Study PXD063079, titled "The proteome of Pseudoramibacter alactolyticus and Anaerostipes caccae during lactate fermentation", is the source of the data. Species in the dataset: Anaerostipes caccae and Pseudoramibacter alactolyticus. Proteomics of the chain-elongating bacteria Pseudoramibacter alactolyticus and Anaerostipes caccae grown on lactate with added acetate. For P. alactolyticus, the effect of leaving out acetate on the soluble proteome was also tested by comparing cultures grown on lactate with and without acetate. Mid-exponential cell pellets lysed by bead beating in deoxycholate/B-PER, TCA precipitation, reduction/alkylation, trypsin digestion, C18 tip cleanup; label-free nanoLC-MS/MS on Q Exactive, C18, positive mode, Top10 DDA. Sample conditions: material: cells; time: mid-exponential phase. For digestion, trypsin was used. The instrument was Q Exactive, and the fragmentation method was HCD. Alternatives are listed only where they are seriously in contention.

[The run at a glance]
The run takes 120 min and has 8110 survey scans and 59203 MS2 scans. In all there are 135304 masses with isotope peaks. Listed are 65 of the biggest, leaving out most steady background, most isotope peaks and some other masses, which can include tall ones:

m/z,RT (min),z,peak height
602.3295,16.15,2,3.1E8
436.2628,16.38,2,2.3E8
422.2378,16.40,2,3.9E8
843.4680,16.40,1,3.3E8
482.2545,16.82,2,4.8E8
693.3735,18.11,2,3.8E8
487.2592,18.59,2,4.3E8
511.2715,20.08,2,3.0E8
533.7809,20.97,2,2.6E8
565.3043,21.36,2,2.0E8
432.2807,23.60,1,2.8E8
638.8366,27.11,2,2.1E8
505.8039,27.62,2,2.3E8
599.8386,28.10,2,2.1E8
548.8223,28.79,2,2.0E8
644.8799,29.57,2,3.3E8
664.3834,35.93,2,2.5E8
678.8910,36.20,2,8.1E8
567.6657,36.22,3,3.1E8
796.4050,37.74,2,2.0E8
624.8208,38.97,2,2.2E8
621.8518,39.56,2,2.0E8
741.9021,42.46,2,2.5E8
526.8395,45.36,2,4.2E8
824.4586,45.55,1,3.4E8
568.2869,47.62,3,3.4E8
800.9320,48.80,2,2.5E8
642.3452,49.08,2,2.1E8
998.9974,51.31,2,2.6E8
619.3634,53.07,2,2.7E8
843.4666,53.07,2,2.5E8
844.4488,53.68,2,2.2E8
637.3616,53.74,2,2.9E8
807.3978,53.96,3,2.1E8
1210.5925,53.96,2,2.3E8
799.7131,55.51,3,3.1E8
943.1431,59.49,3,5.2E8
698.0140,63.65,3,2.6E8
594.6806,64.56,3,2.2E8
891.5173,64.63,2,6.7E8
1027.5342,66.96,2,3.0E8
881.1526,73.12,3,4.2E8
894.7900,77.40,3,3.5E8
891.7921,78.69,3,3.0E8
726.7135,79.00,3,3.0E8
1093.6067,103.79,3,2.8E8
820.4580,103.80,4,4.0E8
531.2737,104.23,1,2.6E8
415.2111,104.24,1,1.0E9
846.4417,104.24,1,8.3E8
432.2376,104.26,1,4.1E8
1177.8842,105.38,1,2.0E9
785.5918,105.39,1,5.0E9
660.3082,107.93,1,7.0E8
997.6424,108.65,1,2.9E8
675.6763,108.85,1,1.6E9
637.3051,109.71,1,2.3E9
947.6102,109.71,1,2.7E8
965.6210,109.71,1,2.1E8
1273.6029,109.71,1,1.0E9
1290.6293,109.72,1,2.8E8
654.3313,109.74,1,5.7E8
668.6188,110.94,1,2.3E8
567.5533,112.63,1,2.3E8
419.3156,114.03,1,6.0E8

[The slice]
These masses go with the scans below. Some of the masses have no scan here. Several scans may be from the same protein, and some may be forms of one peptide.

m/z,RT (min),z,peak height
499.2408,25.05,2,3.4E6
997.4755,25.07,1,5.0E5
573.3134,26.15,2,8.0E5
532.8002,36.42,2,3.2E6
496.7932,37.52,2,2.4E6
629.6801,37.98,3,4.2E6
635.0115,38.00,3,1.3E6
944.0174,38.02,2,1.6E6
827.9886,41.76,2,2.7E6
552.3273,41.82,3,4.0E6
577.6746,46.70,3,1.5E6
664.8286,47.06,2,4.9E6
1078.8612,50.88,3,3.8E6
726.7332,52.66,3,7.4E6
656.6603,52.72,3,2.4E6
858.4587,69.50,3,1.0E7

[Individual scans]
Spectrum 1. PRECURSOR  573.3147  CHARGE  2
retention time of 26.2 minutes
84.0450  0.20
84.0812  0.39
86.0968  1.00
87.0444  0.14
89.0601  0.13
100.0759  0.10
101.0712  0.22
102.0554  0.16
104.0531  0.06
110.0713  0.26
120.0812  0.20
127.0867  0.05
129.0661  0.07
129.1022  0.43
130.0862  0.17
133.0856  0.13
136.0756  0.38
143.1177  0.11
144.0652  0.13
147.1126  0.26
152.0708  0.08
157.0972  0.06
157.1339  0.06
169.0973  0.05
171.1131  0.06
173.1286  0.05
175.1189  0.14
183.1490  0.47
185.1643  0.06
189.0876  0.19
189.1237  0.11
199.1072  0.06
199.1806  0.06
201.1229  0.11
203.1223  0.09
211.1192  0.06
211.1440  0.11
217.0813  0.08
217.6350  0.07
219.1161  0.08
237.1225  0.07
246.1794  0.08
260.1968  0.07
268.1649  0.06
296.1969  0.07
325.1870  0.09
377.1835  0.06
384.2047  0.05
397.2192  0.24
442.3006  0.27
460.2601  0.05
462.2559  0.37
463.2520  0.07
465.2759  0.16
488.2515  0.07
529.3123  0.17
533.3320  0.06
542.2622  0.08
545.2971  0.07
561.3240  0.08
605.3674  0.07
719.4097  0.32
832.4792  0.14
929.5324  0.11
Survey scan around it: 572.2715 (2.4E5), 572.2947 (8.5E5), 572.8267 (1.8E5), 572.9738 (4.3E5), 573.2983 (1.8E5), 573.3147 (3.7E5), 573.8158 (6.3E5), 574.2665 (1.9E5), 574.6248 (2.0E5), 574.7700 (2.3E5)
Fragment annotation:
| m/z | ion |
|---|---|
| 147.11 | y1 |
| 246.18 | y2 |
| 442.30 | y4 |
| 605.37 | y5 |
| 719.41 | y6 |
| 832.48 | y7 |
| 929.53 | y8 |
| 465.28 | y8++ |
| 217.08 | b2 |
| 129.10 | y1-H2O |
| 130.09 | y1-NH3 |
| 189.09 | a2 |
| 296.20 | int PVV |
| 325.19 | int PIN |
| 488.25 | int PINY |
| 84.08 | imm(K-NH3) |
| 86.10 | imm(L/I) |
| 136.08 | imm(Y) |
Suggested sequence: DTPINYPVVK [0.99]
Source protein: Sortase, SrtB family (srtB, E6MJT4)

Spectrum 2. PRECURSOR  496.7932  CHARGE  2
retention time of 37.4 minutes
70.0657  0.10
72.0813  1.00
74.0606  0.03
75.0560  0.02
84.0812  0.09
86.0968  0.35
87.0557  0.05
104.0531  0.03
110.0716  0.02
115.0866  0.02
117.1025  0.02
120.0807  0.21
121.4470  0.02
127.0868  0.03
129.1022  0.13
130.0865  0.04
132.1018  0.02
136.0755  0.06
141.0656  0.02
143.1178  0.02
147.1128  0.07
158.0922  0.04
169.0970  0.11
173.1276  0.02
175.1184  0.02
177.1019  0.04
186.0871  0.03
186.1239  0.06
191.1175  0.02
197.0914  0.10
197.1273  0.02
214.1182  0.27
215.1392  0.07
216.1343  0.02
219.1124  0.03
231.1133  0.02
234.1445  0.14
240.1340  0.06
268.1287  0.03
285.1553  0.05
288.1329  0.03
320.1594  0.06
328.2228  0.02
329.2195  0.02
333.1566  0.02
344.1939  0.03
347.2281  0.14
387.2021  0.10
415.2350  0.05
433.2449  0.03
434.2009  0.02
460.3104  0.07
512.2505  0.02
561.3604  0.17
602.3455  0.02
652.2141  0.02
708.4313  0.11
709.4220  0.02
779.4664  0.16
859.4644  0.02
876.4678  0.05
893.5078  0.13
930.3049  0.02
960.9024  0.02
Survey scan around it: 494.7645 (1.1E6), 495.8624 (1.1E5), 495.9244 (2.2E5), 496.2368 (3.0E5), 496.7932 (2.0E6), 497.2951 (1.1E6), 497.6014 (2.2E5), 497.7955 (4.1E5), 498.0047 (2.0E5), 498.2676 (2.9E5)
Fragment annotation:
| m/z | ion |
|---|---|
| 147.11 | y1 |
| 234.14 | y2 |
| 347.23 | y3 |
| 460.31 | y4 |
| 561.36 | y5 |
| 708.43 | y6 |
| 779.47 | y7 |
| 893.51 | y8 |
| 214.12 | b2 |
| 285.16 | b3 |
| 129.10 | y1-H2O |
| 130.09 | y1-NH3 |
| 216.13 | y2-H2O |
| 329.22 | y3-H2O |
| 197.09 | b2-NH3 |
| 268.13 | b3-NH3 |
| 186.12 | a2 |
| 158.09 | int NA-CO |
| 186.09 | int NA |
| 191.12 | int AF-CO |
| 197.13 | int TL-H2O |
| 215.14 | int TL |
| 219.11 | int AF |
| 320.16 | int AFT |
| 328.22 | int TLL |
| 333.16 | int NAF |
| 433.24 | int AFTL |
| 434.20 | int NAFT |
| 72.08 | imm(V) |
| 74.06 | imm(T) |
| 84.08 | imm(K-NH3) |
| 86.10 | imm(L/I) |
| 87.06 | imm(N) |
| 120.08 | imm(F) |
Suggested sequence: VNAFTLLSK [0.99]
Source protein: Lysine--tRNA ligase (lysS, E6MJB6)

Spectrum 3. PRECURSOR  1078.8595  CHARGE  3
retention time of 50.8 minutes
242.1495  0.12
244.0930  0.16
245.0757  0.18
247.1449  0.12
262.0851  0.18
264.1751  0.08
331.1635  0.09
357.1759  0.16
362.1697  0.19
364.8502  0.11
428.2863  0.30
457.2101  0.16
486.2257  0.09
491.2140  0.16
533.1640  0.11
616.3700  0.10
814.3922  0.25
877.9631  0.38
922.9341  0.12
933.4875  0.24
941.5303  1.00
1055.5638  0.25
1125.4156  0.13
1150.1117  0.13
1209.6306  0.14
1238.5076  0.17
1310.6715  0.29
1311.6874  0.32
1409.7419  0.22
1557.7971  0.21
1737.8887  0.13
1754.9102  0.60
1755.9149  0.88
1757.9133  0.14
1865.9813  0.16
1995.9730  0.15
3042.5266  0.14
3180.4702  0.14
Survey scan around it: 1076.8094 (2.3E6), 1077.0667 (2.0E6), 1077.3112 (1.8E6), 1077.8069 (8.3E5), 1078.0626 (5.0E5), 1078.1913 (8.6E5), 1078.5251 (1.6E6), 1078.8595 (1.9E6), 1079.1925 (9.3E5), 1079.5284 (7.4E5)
Fragment annotation:
| m/z | ion |
|---|---|
| 428.29 | y4 |
| 616.37 | y6 |
| 941.53 | y9 |
| 1209.63 | y11 |
| 1310.67 | y12 |
| 1409.74 | y13 |
| 1754.91 | y16 |
| 877.96 | y16++ |
| 247.14 | b2 |
| 362.17 | b3 |
| 491.21 | b4 |
| 1737.89 | y16-NH3 |
| 933.49 | y17-NH3++ |
| 242.15 | int QL |
| 244.09 | int DQ |
| 245.08 | int DE |
| 262.09 | int TC[Carbamidomethyl] |
| 357.18 | int DQL |
| 533.16 | int C[Carbamidomethyl]EDQ |
| 1755.91 | y16 iso1 |
Suggested sequence: VFDETC[Carbamidomethyl]EDQLIQPTFVTMHPVETSPLAK as its M+2 isotope [0.80]
Source protein: Lysine--tRNA ligase (lysS, E6MJB6), if the peptide is right

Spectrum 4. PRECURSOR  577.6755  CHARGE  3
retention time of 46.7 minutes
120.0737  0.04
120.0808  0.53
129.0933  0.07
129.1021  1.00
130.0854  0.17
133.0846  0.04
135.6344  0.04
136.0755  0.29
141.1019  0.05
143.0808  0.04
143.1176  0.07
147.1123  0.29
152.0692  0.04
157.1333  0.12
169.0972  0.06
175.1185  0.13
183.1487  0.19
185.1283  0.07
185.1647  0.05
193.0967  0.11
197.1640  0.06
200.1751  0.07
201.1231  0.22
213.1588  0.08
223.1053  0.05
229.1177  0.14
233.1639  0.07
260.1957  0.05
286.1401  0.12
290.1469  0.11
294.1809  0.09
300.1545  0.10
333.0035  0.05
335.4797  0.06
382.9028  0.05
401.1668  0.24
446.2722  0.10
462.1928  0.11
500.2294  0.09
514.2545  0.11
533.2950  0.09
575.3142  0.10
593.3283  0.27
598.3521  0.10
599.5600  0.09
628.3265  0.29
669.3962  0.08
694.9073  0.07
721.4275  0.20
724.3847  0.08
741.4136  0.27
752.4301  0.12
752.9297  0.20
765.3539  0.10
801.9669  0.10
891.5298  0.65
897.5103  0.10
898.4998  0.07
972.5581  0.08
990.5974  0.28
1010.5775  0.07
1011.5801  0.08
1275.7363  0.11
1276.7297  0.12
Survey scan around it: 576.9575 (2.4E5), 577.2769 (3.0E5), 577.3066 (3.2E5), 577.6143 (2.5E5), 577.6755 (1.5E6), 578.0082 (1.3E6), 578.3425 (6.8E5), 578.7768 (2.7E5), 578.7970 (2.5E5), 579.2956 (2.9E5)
Fragment annotation:
| m/z | ion |
|---|---|
| 147.11 | y1 |
| 294.18 | y2 |
| 593.33 | y5 |
| 721.43 | y6 |
| 891.53 | y8 |
| 446.27 | y8++ |
| 990.60 | y9 |
| 1275.74 | y12 |
| 694.91 | y13++ |
| 752.43 | y14++ |
| 801.97 | y15++ |
| 628.33 | b6 |
| 741.41 | b7 |
| 897.51 | b9 |
| 1010.58 | b10 |
| 598.35 | b12++ |
| 129.10 | y1-H2O |
| 130.09 | y1-NH3 |
| 575.31 | y5-H2O |
| 724.38 | b7-NH3 |
| 200.18 | a2 |
| 185.16 | int IV-CO |
| 201.12 | int DI-CO |
| 213.16 | int IV |
| 229.12 | int DI |
| 286.14 | int DIG |
| 300.15 | int GEL |
| 401.17 | int DIGD |
| 120.08 | imm(F) |
| 752.93 | y14++ iso1 |
| 1011.58 | b10 iso1 |
| 1276.73 | y12 iso1 |
Suggested sequence: KVDIGDIVGIKGELFK [0.99]
Source protein: Lysine--tRNA ligase (lysS, E6MJB6)

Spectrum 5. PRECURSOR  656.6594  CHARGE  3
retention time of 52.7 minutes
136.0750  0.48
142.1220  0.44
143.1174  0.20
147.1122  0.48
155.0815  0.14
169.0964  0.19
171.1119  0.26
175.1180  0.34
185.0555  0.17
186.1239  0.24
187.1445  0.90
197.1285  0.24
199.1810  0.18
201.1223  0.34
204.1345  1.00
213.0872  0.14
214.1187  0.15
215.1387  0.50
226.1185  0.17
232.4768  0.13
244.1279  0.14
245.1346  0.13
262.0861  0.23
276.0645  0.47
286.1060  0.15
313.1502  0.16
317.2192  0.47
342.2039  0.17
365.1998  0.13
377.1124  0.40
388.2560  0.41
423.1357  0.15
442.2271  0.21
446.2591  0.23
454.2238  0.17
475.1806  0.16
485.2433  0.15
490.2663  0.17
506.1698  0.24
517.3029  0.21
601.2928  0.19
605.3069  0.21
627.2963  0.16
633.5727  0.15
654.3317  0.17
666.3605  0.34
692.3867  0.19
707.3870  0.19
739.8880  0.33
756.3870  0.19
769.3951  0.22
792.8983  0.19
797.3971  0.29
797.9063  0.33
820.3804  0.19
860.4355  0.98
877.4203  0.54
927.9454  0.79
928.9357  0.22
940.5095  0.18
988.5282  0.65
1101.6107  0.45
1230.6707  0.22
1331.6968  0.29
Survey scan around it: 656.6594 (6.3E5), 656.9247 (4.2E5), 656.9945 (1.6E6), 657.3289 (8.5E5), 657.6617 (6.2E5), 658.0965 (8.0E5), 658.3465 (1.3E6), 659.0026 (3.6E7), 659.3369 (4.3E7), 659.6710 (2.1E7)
Fragment annotation:
| m/z | ion |
|---|---|
| 147.11 | y1 |
| 204.13 | y2 |
| 317.22 | y3 |
| 388.26 | y4 |
| 517.30 | y5 |
| 860.44 | y8 |
| 988.53 | y9 |
| 1101.61 | y10 |
| 1230.67 | y11 |
| 1331.70 | y12 |
| 666.36 | y12++ |
| 739.89 | y13++ |
| 797.40 | y14++ |
| 877.42 | y15++ |
| 927.95 | y16++ |
| 215.14 | b2 |
| 186.12 | y2-H2O |
| 197.13 | b2-H2O |
| 187.14 | a2 |
| 143.12 | int LG-CO |
| 171.11 | int LG |
| 244.13 | int KD |
| 262.09 | int TC[Carbamidomethyl] |
| 276.06 | int C[Carbamidomethyl]D |
| 377.11 | int TC[Carbamidomethyl]D |
| 423.14 | int C[Carbamidomethyl]DF |
Suggested sequence: ITC[Carbamidomethyl]DFTELKDDLEALGK [0.99]
Source protein: UPF0237 protein HMP0721_0437 (HMP0721_0437, E6MEK4)

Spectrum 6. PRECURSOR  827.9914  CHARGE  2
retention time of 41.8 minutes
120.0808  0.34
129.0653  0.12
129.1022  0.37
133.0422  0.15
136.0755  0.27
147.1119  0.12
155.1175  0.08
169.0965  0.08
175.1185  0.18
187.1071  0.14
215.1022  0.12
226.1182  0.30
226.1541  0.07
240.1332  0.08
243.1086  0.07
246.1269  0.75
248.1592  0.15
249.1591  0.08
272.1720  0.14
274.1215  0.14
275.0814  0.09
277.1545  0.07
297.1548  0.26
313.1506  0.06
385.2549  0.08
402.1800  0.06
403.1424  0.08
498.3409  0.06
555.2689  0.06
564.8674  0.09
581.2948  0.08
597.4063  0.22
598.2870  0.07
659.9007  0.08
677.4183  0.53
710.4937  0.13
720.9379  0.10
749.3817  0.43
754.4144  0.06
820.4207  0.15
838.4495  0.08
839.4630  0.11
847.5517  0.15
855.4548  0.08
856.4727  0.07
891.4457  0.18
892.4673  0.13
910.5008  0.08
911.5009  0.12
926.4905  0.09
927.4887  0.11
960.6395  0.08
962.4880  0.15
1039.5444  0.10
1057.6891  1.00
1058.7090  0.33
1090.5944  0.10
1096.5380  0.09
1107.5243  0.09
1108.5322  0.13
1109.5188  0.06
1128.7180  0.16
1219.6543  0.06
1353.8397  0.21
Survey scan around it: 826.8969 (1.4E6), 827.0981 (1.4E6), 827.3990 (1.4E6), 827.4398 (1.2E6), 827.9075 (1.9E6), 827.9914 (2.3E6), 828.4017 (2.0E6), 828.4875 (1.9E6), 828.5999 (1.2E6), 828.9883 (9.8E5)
Fragment annotation:
| m/z | ion |
|---|---|
| 175.12 | y1 |
| 272.17 | y2 |
| 385.25 | y3 |
| 498.34 | y4 |
| 597.41 | y5 |
| 710.49 | y6 |
| 847.55 | y7 |
| 960.64 | y8 |
| 1057.69 | y9 |
| 1128.72 | y10 |
| 564.87 | y10++ |
| 1353.84 | y12 |
| 677.42 | y12++ |
| 720.94 | y13++ |
| 215.10 | b2 |
| 598.29 | b6 |
| 187.11 | a2 |
| 297.15 | int PQA |
| 313.15 | int SPQ |
Suggested sequence: DVSPQAPIHIVIIPR [0.90]
Source protein: Histidine triad domain protein (HMP0721_0671, E6MF88)

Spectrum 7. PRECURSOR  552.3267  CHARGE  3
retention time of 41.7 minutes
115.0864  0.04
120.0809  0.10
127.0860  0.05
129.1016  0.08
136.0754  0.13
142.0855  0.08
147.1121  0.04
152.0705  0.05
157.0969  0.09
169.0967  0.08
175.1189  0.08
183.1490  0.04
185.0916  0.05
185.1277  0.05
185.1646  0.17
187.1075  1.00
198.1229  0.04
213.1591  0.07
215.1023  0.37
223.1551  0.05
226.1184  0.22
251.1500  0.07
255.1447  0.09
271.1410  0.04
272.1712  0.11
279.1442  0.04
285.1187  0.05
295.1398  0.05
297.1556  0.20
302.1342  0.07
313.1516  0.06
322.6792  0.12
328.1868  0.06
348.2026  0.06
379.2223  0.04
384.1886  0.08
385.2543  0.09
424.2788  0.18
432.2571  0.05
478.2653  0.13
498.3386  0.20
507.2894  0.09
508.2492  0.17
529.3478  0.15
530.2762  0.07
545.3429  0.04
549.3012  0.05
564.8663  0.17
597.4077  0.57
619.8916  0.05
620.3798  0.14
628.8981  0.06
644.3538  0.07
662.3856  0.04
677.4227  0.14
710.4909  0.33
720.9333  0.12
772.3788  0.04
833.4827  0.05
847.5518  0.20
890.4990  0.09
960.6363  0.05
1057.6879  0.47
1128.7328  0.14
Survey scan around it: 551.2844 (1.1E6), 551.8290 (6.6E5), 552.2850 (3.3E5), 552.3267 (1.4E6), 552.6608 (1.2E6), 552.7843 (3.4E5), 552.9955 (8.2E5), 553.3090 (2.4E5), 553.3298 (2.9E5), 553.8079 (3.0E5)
The same neutral mass as scan 6, in a different charge state and at about the same time. The peaks in common include that scan's y6, y7, y8, y9, y10, y10++, y12++ and y13++.
Fragment annotation:
| m/z | ion |
|---|---|
| 175.12 | y1 |
| 272.17 | y2 |
| 385.25 | y3 |
| 498.34 | y4 |
| 597.41 | y5 |
| 710.49 | y6 |
| 847.55 | y7 |
| 424.28 | y7++ |
| 960.64 | y8 |
| 1057.69 | y9 |
| 529.35 | y9++ |
| 1128.73 | y10 |
| 564.87 | y10++ |
| 628.90 | y11++ |
| 677.42 | y12++ |
| 720.93 | y13++ |
| 215.10 | b2 |
| 302.13 | b3 |
| 255.14 | y2-NH3 |
| 620.38 | y11-NH3++ |
| 187.11 | a2 |
| 157.10 | int SP-CO |
| 169.10 | int AP |
| 185.09 | int SP |
| 198.12 | int PQ-CO |
| 223.16 | int IH-CO |
| 226.12 | int PQ |
| 251.15 | int IH |
| 295.14 | int SPQ-H2O |
| 297.16 | int PQA |
| 313.15 | int SPQ |
| 348.20 | int PIH |
| 384.19 | int SPQA |
| 507.29 | int PQAPI |
| 644.35 | int PQAPIH |
Suggested sequence: DVSPQAPIHIVIIPR [0.99]
Source protein: Histidine triad domain protein (HMP0721_0671, E6MF88)
Apparently also in the isolation window: VIDLLAPYAK/2 at m/z 551.83, with y1 147.11, b2 213.16, b3 328.19, y4 478.27, y5 549.30, y6 662.39, y8 890.50

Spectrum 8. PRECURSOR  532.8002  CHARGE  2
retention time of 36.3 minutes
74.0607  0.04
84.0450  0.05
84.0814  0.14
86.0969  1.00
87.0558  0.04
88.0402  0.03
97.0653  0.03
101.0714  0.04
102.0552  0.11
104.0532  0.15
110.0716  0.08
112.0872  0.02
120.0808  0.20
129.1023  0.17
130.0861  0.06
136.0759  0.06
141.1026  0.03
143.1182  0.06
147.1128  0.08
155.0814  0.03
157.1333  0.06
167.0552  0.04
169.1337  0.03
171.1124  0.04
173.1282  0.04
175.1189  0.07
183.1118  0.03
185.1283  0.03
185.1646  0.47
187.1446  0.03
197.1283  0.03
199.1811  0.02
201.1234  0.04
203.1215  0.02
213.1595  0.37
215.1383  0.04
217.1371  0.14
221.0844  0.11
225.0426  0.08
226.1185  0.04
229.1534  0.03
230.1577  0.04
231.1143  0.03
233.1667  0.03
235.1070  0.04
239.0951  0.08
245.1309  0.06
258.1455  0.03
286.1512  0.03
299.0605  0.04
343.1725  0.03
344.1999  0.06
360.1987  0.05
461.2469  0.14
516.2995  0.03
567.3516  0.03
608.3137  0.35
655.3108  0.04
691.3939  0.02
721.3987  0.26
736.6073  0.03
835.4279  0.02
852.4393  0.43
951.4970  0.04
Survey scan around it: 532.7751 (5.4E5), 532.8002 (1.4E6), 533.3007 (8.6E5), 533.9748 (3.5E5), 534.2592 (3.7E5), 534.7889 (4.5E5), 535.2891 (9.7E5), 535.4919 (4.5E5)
Fragment annotation:
| m/z | ion |
|---|---|
| 175.12 | y1 |
| 360.20 | y3 |
| 461.25 | y4 |
| 608.31 | y5 |
| 721.40 | y6 |
| 852.44 | y7 |
| 213.16 | b2 |
| 344.20 | b3 |
| 286.15 | y2-NH3 |
| 343.17 | y3-NH3 |
| 185.16 | a2 |
| 203.12 | int VM-CO |
| 217.14 | int ML-CO |
| 231.11 | int VM |
| 245.13 | int ML |
| 74.06 | imm(T) |
| 84.05 | imm(Q-NH3) |
| 86.10 | imm(L/I) |
| 101.07 | imm(Q) |
| 104.05 | imm(M) |
| 112.09 | imm(R-NH3) |
| 120.08 | imm(F) |
Suggested sequence: LVMLFTGQR [0.99]
Source protein: Lysine--tRNA ligase (lysS, E6MJB6)

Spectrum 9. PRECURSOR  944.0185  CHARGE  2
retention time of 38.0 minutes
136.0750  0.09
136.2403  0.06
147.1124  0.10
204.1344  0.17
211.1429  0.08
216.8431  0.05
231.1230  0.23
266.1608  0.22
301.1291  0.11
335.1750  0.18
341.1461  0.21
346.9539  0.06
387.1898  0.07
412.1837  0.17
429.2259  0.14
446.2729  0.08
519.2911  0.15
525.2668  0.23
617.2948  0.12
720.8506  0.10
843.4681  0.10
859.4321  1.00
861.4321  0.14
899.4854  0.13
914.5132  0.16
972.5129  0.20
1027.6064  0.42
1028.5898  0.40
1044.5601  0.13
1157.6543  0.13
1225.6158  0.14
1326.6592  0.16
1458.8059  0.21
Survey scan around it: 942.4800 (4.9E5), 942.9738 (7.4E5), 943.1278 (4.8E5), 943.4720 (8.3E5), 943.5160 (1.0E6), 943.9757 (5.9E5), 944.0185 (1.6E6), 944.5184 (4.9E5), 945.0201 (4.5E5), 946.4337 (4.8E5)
Fragment annotation:
| m/z | ion |
|---|---|
| 147.11 | y1 |
| 204.13 | y2 |
| 335.18 | y3 |
| 519.29 | y5 |
| 859.43 | y9 |
| 972.51 | y10 |
| 266.16 | b2 |
| 429.23 | b3 |
| 617.29 | b5 |
| 843.47 | b7 |
| 914.51 | b8 |
| 1027.61 | b9 |
| 211.14 | int IP |
| 301.13 | int HY |
| 341.15 | int PAGD |
| 412.18 | int PAGDA |
| 525.27 | int PAGDAI |
| 136.08 | imm(Y) |
Suggested sequence: KHYTSILAIPAGDAIMGK as its M+1 isotope [0.99]
Source protein: Histidine triad domain protein (HMP0721_0671, E6MF88)

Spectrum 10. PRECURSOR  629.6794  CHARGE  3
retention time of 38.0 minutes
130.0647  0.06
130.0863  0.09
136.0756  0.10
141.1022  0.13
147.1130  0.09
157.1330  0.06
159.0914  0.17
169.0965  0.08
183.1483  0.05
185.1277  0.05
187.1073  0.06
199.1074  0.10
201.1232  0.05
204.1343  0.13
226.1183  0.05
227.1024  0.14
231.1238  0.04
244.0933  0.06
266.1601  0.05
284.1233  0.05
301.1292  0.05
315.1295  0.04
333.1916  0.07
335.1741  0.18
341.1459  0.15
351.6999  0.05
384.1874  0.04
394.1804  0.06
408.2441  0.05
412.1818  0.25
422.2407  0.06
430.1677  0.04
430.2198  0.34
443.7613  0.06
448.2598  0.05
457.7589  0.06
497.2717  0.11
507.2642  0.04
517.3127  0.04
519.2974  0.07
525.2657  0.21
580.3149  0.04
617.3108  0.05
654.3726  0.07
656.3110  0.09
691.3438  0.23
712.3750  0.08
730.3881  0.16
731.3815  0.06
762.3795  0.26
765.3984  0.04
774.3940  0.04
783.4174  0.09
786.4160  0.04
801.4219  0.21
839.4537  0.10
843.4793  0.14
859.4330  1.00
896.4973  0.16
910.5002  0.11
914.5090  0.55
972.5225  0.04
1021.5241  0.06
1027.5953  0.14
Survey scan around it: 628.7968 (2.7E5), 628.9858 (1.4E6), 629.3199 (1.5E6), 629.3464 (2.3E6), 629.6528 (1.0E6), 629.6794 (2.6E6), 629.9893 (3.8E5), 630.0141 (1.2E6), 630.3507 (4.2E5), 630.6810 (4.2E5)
Fragment annotation:
| m/z | ion |
|---|---|
| 147.11 | y1 |
| 204.13 | y2 |
| 335.17 | y3 |
| 448.26 | y4 |
| 519.30 | y5 |
| 691.34 | y7 |
| 762.38 | y8 |
| 859.43 | y9 |
| 430.22 | y9++ |
| 972.52 | y10 |
| 266.16 | b2 |
| 617.31 | b5 |
| 730.39 | b6 |
| 843.48 | b7 |
| 422.24 | b7++ |
| 914.51 | b8 |
| 457.76 | b8++ |
| 1027.60 | b9 |
| 130.09 | y1-NH3 |
| 187.11 | y2-NH3 |
| 712.38 | b6-H2O |
| 896.50 | b8-H2O |
| 141.10 | int PA-CO |
| 157.13 | int LA-CO |
| 169.10 | int PA |
| 185.13 | int LA |
| 201.12 | int SI |
| 226.12 | int PAG |
| 244.09 | int AGD |
| 301.13 | int HY |
| 315.13 | int AGDA |
| 341.15 | int PAGD |
| 412.18 | int PAGDA |
| 525.27 | int PAGDAI |
| 136.08 | imm(Y) |
Suggested sequence: KHYTSILAIPAGDAIMGK as its M+1 isotope [0.99]
Source protein: Histidine triad domain protein (HMP0721_0671, E6MF88)

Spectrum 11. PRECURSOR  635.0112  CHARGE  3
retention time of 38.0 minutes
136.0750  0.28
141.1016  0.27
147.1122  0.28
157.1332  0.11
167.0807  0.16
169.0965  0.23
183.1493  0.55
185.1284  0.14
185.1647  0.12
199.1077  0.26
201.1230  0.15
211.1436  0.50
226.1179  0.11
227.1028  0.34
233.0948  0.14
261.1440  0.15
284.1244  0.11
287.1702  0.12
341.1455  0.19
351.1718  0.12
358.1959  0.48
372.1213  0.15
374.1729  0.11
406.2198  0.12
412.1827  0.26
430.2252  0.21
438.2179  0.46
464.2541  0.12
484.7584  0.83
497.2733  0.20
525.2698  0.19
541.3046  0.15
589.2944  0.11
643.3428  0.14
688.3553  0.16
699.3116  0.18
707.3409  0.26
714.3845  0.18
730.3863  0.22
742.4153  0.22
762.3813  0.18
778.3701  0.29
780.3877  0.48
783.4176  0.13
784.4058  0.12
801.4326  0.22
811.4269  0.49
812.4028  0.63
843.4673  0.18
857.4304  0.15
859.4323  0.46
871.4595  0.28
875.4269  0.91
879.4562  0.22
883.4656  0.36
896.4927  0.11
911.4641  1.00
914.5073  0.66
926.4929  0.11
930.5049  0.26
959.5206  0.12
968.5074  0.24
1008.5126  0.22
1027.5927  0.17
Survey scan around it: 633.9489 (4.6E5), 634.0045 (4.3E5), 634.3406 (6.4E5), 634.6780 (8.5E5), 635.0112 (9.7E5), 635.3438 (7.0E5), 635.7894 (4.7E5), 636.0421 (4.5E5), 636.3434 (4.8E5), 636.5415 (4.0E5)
Fragment annotation:
| m/z | ion |
|---|---|
| 147.11 | y1 |
| 351.17 | y3 |
| 464.25 | y4 |
| 707.34 | y7 |
| 778.37 | y8 |
| 875.43 | y9 |
| 438.22 | y9++ |
| 730.39 | b6 |
| 843.47 | b7 |
| 914.51 | b8 |
| 1027.59 | b9 |
| 287.17 | y3-CH4SO |
| 643.34 | y7-CH4SO |
| 811.43 | y9-CH4SO |
| 406.22 | y9-CH4SO++ |
| 896.49 | b8-H2O |
| 226.12 | int PAG |
| 341.15 | int PAGD |
| 412.18 | int PAGDA |
| 136.08 | imm(Y) |
Suggested sequence: KHYTSILAIPAGDAIM[Oxidation]GK as its M+1 isotope [0.99]
Source protein: Histidine triad domain protein (HMP0721_0671, E6MF88)

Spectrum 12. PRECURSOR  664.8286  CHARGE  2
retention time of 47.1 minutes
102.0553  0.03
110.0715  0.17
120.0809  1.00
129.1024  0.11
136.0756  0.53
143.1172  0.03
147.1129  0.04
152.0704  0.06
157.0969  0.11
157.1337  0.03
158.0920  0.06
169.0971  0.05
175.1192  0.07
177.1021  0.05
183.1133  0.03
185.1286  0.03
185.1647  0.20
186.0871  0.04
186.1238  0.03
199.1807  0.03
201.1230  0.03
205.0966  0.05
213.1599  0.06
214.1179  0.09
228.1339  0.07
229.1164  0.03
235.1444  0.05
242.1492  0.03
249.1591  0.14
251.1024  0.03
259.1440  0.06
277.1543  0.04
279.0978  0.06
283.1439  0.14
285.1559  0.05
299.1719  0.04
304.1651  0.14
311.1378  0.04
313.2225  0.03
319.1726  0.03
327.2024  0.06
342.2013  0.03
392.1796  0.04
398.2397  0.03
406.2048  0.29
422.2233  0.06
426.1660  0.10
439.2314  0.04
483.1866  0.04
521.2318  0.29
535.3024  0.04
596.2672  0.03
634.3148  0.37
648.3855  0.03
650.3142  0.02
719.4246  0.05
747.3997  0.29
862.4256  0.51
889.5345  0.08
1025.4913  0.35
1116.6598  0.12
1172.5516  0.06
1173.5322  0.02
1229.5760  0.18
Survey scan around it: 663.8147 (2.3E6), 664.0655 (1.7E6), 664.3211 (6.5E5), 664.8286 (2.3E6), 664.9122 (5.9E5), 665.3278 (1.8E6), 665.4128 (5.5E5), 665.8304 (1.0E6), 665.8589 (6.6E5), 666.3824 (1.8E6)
Fragment annotation:
| m/z | ion |
|---|---|
| 175.12 | y1 |
| 319.17 | y3 |
| 406.20 | y4 |
| 521.23 | y5 |
| 634.31 | y6 |
| 747.40 | y7 |
| 862.43 | y8 |
| 1025.49 | y9 |
| 1172.55 | y10 |
| 1229.58 | y11 |
| 157.10 | b2 |
| 304.17 | b3 |
| 158.09 | y1-NH3 |
| 129.10 | a2 |
| 177.10 | int GF-CO |
| 201.12 | int DL-CO |
| 205.10 | int GF |
| 229.12 | int DL |
| 251.10 | int YD-CO |
| 279.10 | int YD |
| 283.14 | int FY-CO |
| 311.14 | int FY |
| 342.20 | int DLL |
| 392.18 | int YDL |
| 426.17 | int FYD |
| 483.19 | int GFYD |
| 120.08 | imm(F) |
| 136.08 | imm(Y) |
Suggested sequence: VGFYDLLDSSGR [0.99]
Source protein: Lysine--tRNA ligase (lysS, E6MJB6)

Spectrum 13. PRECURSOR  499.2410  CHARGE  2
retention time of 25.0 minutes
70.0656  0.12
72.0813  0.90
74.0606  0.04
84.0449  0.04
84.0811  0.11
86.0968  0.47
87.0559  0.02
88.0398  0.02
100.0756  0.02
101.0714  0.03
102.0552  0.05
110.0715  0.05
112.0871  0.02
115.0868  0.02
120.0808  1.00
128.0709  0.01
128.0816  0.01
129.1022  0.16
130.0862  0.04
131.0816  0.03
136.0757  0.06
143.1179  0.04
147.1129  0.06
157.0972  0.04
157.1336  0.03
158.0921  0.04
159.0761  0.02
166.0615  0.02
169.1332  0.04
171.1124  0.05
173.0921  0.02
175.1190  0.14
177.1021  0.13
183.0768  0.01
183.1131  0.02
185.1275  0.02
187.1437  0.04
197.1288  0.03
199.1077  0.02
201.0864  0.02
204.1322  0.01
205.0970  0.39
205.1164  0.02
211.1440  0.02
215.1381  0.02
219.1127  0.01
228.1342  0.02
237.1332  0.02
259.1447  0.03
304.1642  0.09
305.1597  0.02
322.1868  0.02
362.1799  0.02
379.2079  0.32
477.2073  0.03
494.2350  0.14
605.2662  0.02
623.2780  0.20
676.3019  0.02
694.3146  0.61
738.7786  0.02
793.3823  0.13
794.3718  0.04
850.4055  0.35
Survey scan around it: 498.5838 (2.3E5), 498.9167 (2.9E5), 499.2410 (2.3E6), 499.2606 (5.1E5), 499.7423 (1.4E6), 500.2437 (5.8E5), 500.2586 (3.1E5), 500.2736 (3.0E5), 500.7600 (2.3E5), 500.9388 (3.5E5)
Fragment annotation:
| m/z | ion |
|---|---|
| 175.12 | y1 |
| 322.19 | y2 |
| 379.21 | y3 |
| 494.24 | y4 |
| 623.28 | y5 |
| 694.31 | y6 |
| 793.38 | y7 |
| 850.41 | y8 |
| 205.10 | b2 |
| 304.16 | b3 |
| 158.09 | y1-NH3 |
| 305.16 | y2-NH3 |
| 362.18 | y3-NH3 |
| 477.21 | y4-NH3 |
| 605.27 | y5-H2O |
| 177.10 | a2 |
| 129.10 | int GV-CO |
| 143.12 | int VA-CO |
| 157.10 | int GV |
| 171.11 | int VA |
| 173.09 | int AE-CO |
| 183.08 | int AE-H2O |
| 201.09 | int AE |
| 228.13 | int GVA |
| 72.08 | imm(V) |
| 84.04 | imm(E-H2O) |
| 88.04 | imm(D) |
| 102.06 | imm(E) |
| 112.09 | imm(R-NH3) |
| 120.08 | imm(F) |
Suggested sequence: FGVAEDGFR [0.99]
Source protein: Histidine triad domain protein (HMP0721_0671, E6MF88)

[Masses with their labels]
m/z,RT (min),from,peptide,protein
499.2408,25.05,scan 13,FGVAEDGFR,Histidine triad domain protein (E6MF88)
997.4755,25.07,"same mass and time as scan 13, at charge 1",FGVAEDGFR,Histidine triad domain protein (E6MF88)
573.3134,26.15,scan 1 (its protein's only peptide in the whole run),DTPINYPVVK,srtB (rests on one peptide)
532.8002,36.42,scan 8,LVMLFTGQR,lysS
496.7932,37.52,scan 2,VNAFTLLSK,lysS
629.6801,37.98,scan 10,KHYTSILAIPAGDAIMGK as its M+1 isotope,Histidine triad domain protein (E6MF88)
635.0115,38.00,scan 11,KHYTSILAIPAGDAIM[Oxidation]GK as its M+1 isotope,Histidine triad domain protein (E6MF88)
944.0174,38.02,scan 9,KHYTSILAIPAGDAIMGK as its M+1 isotope,Histidine triad domain protein (E6MF88)
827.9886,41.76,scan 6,DVSPQAPIHIVIIPR,Histidine triad domain protein (E6MF88)
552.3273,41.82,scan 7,DVSPQAPIHIVIIPR,Histidine triad domain protein (E6MF88)
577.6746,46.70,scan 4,KVDIGDIVGIKGELFK,lysS
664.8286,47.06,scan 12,VGFYDLLDSSGR,lysS
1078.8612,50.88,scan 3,VFDETC[Carbamidomethyl]EDQLIQPTFVTMHPVETSPLAK as its M+2 isotope (uncertain),"lysS, if the peptide is right"
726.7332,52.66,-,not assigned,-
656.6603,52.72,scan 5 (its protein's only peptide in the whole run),ITC[Carbamidomethyl]DFTELKDDLEALGK,UPF0237 protein HMP0721_0437 (E6MEK4) (rests on one peptide)
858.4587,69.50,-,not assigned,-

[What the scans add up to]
- Scans 2, 4, 8 and 12: 4 peptides of Lysine--tRNA ligase (lysS, E6MJB6). These scans cover residues 72-83, 101-116, 126-134 and 467-475 of its 491 residues. Scan 3 may belong here too.
- Scans 6, 7, 9, 10, 11 and 13: 3 peptides of Histidine triad domain protein (HMP0721_0671, E6MF88). These scans cover residues 31-63 and 75-83 of its 114 residues.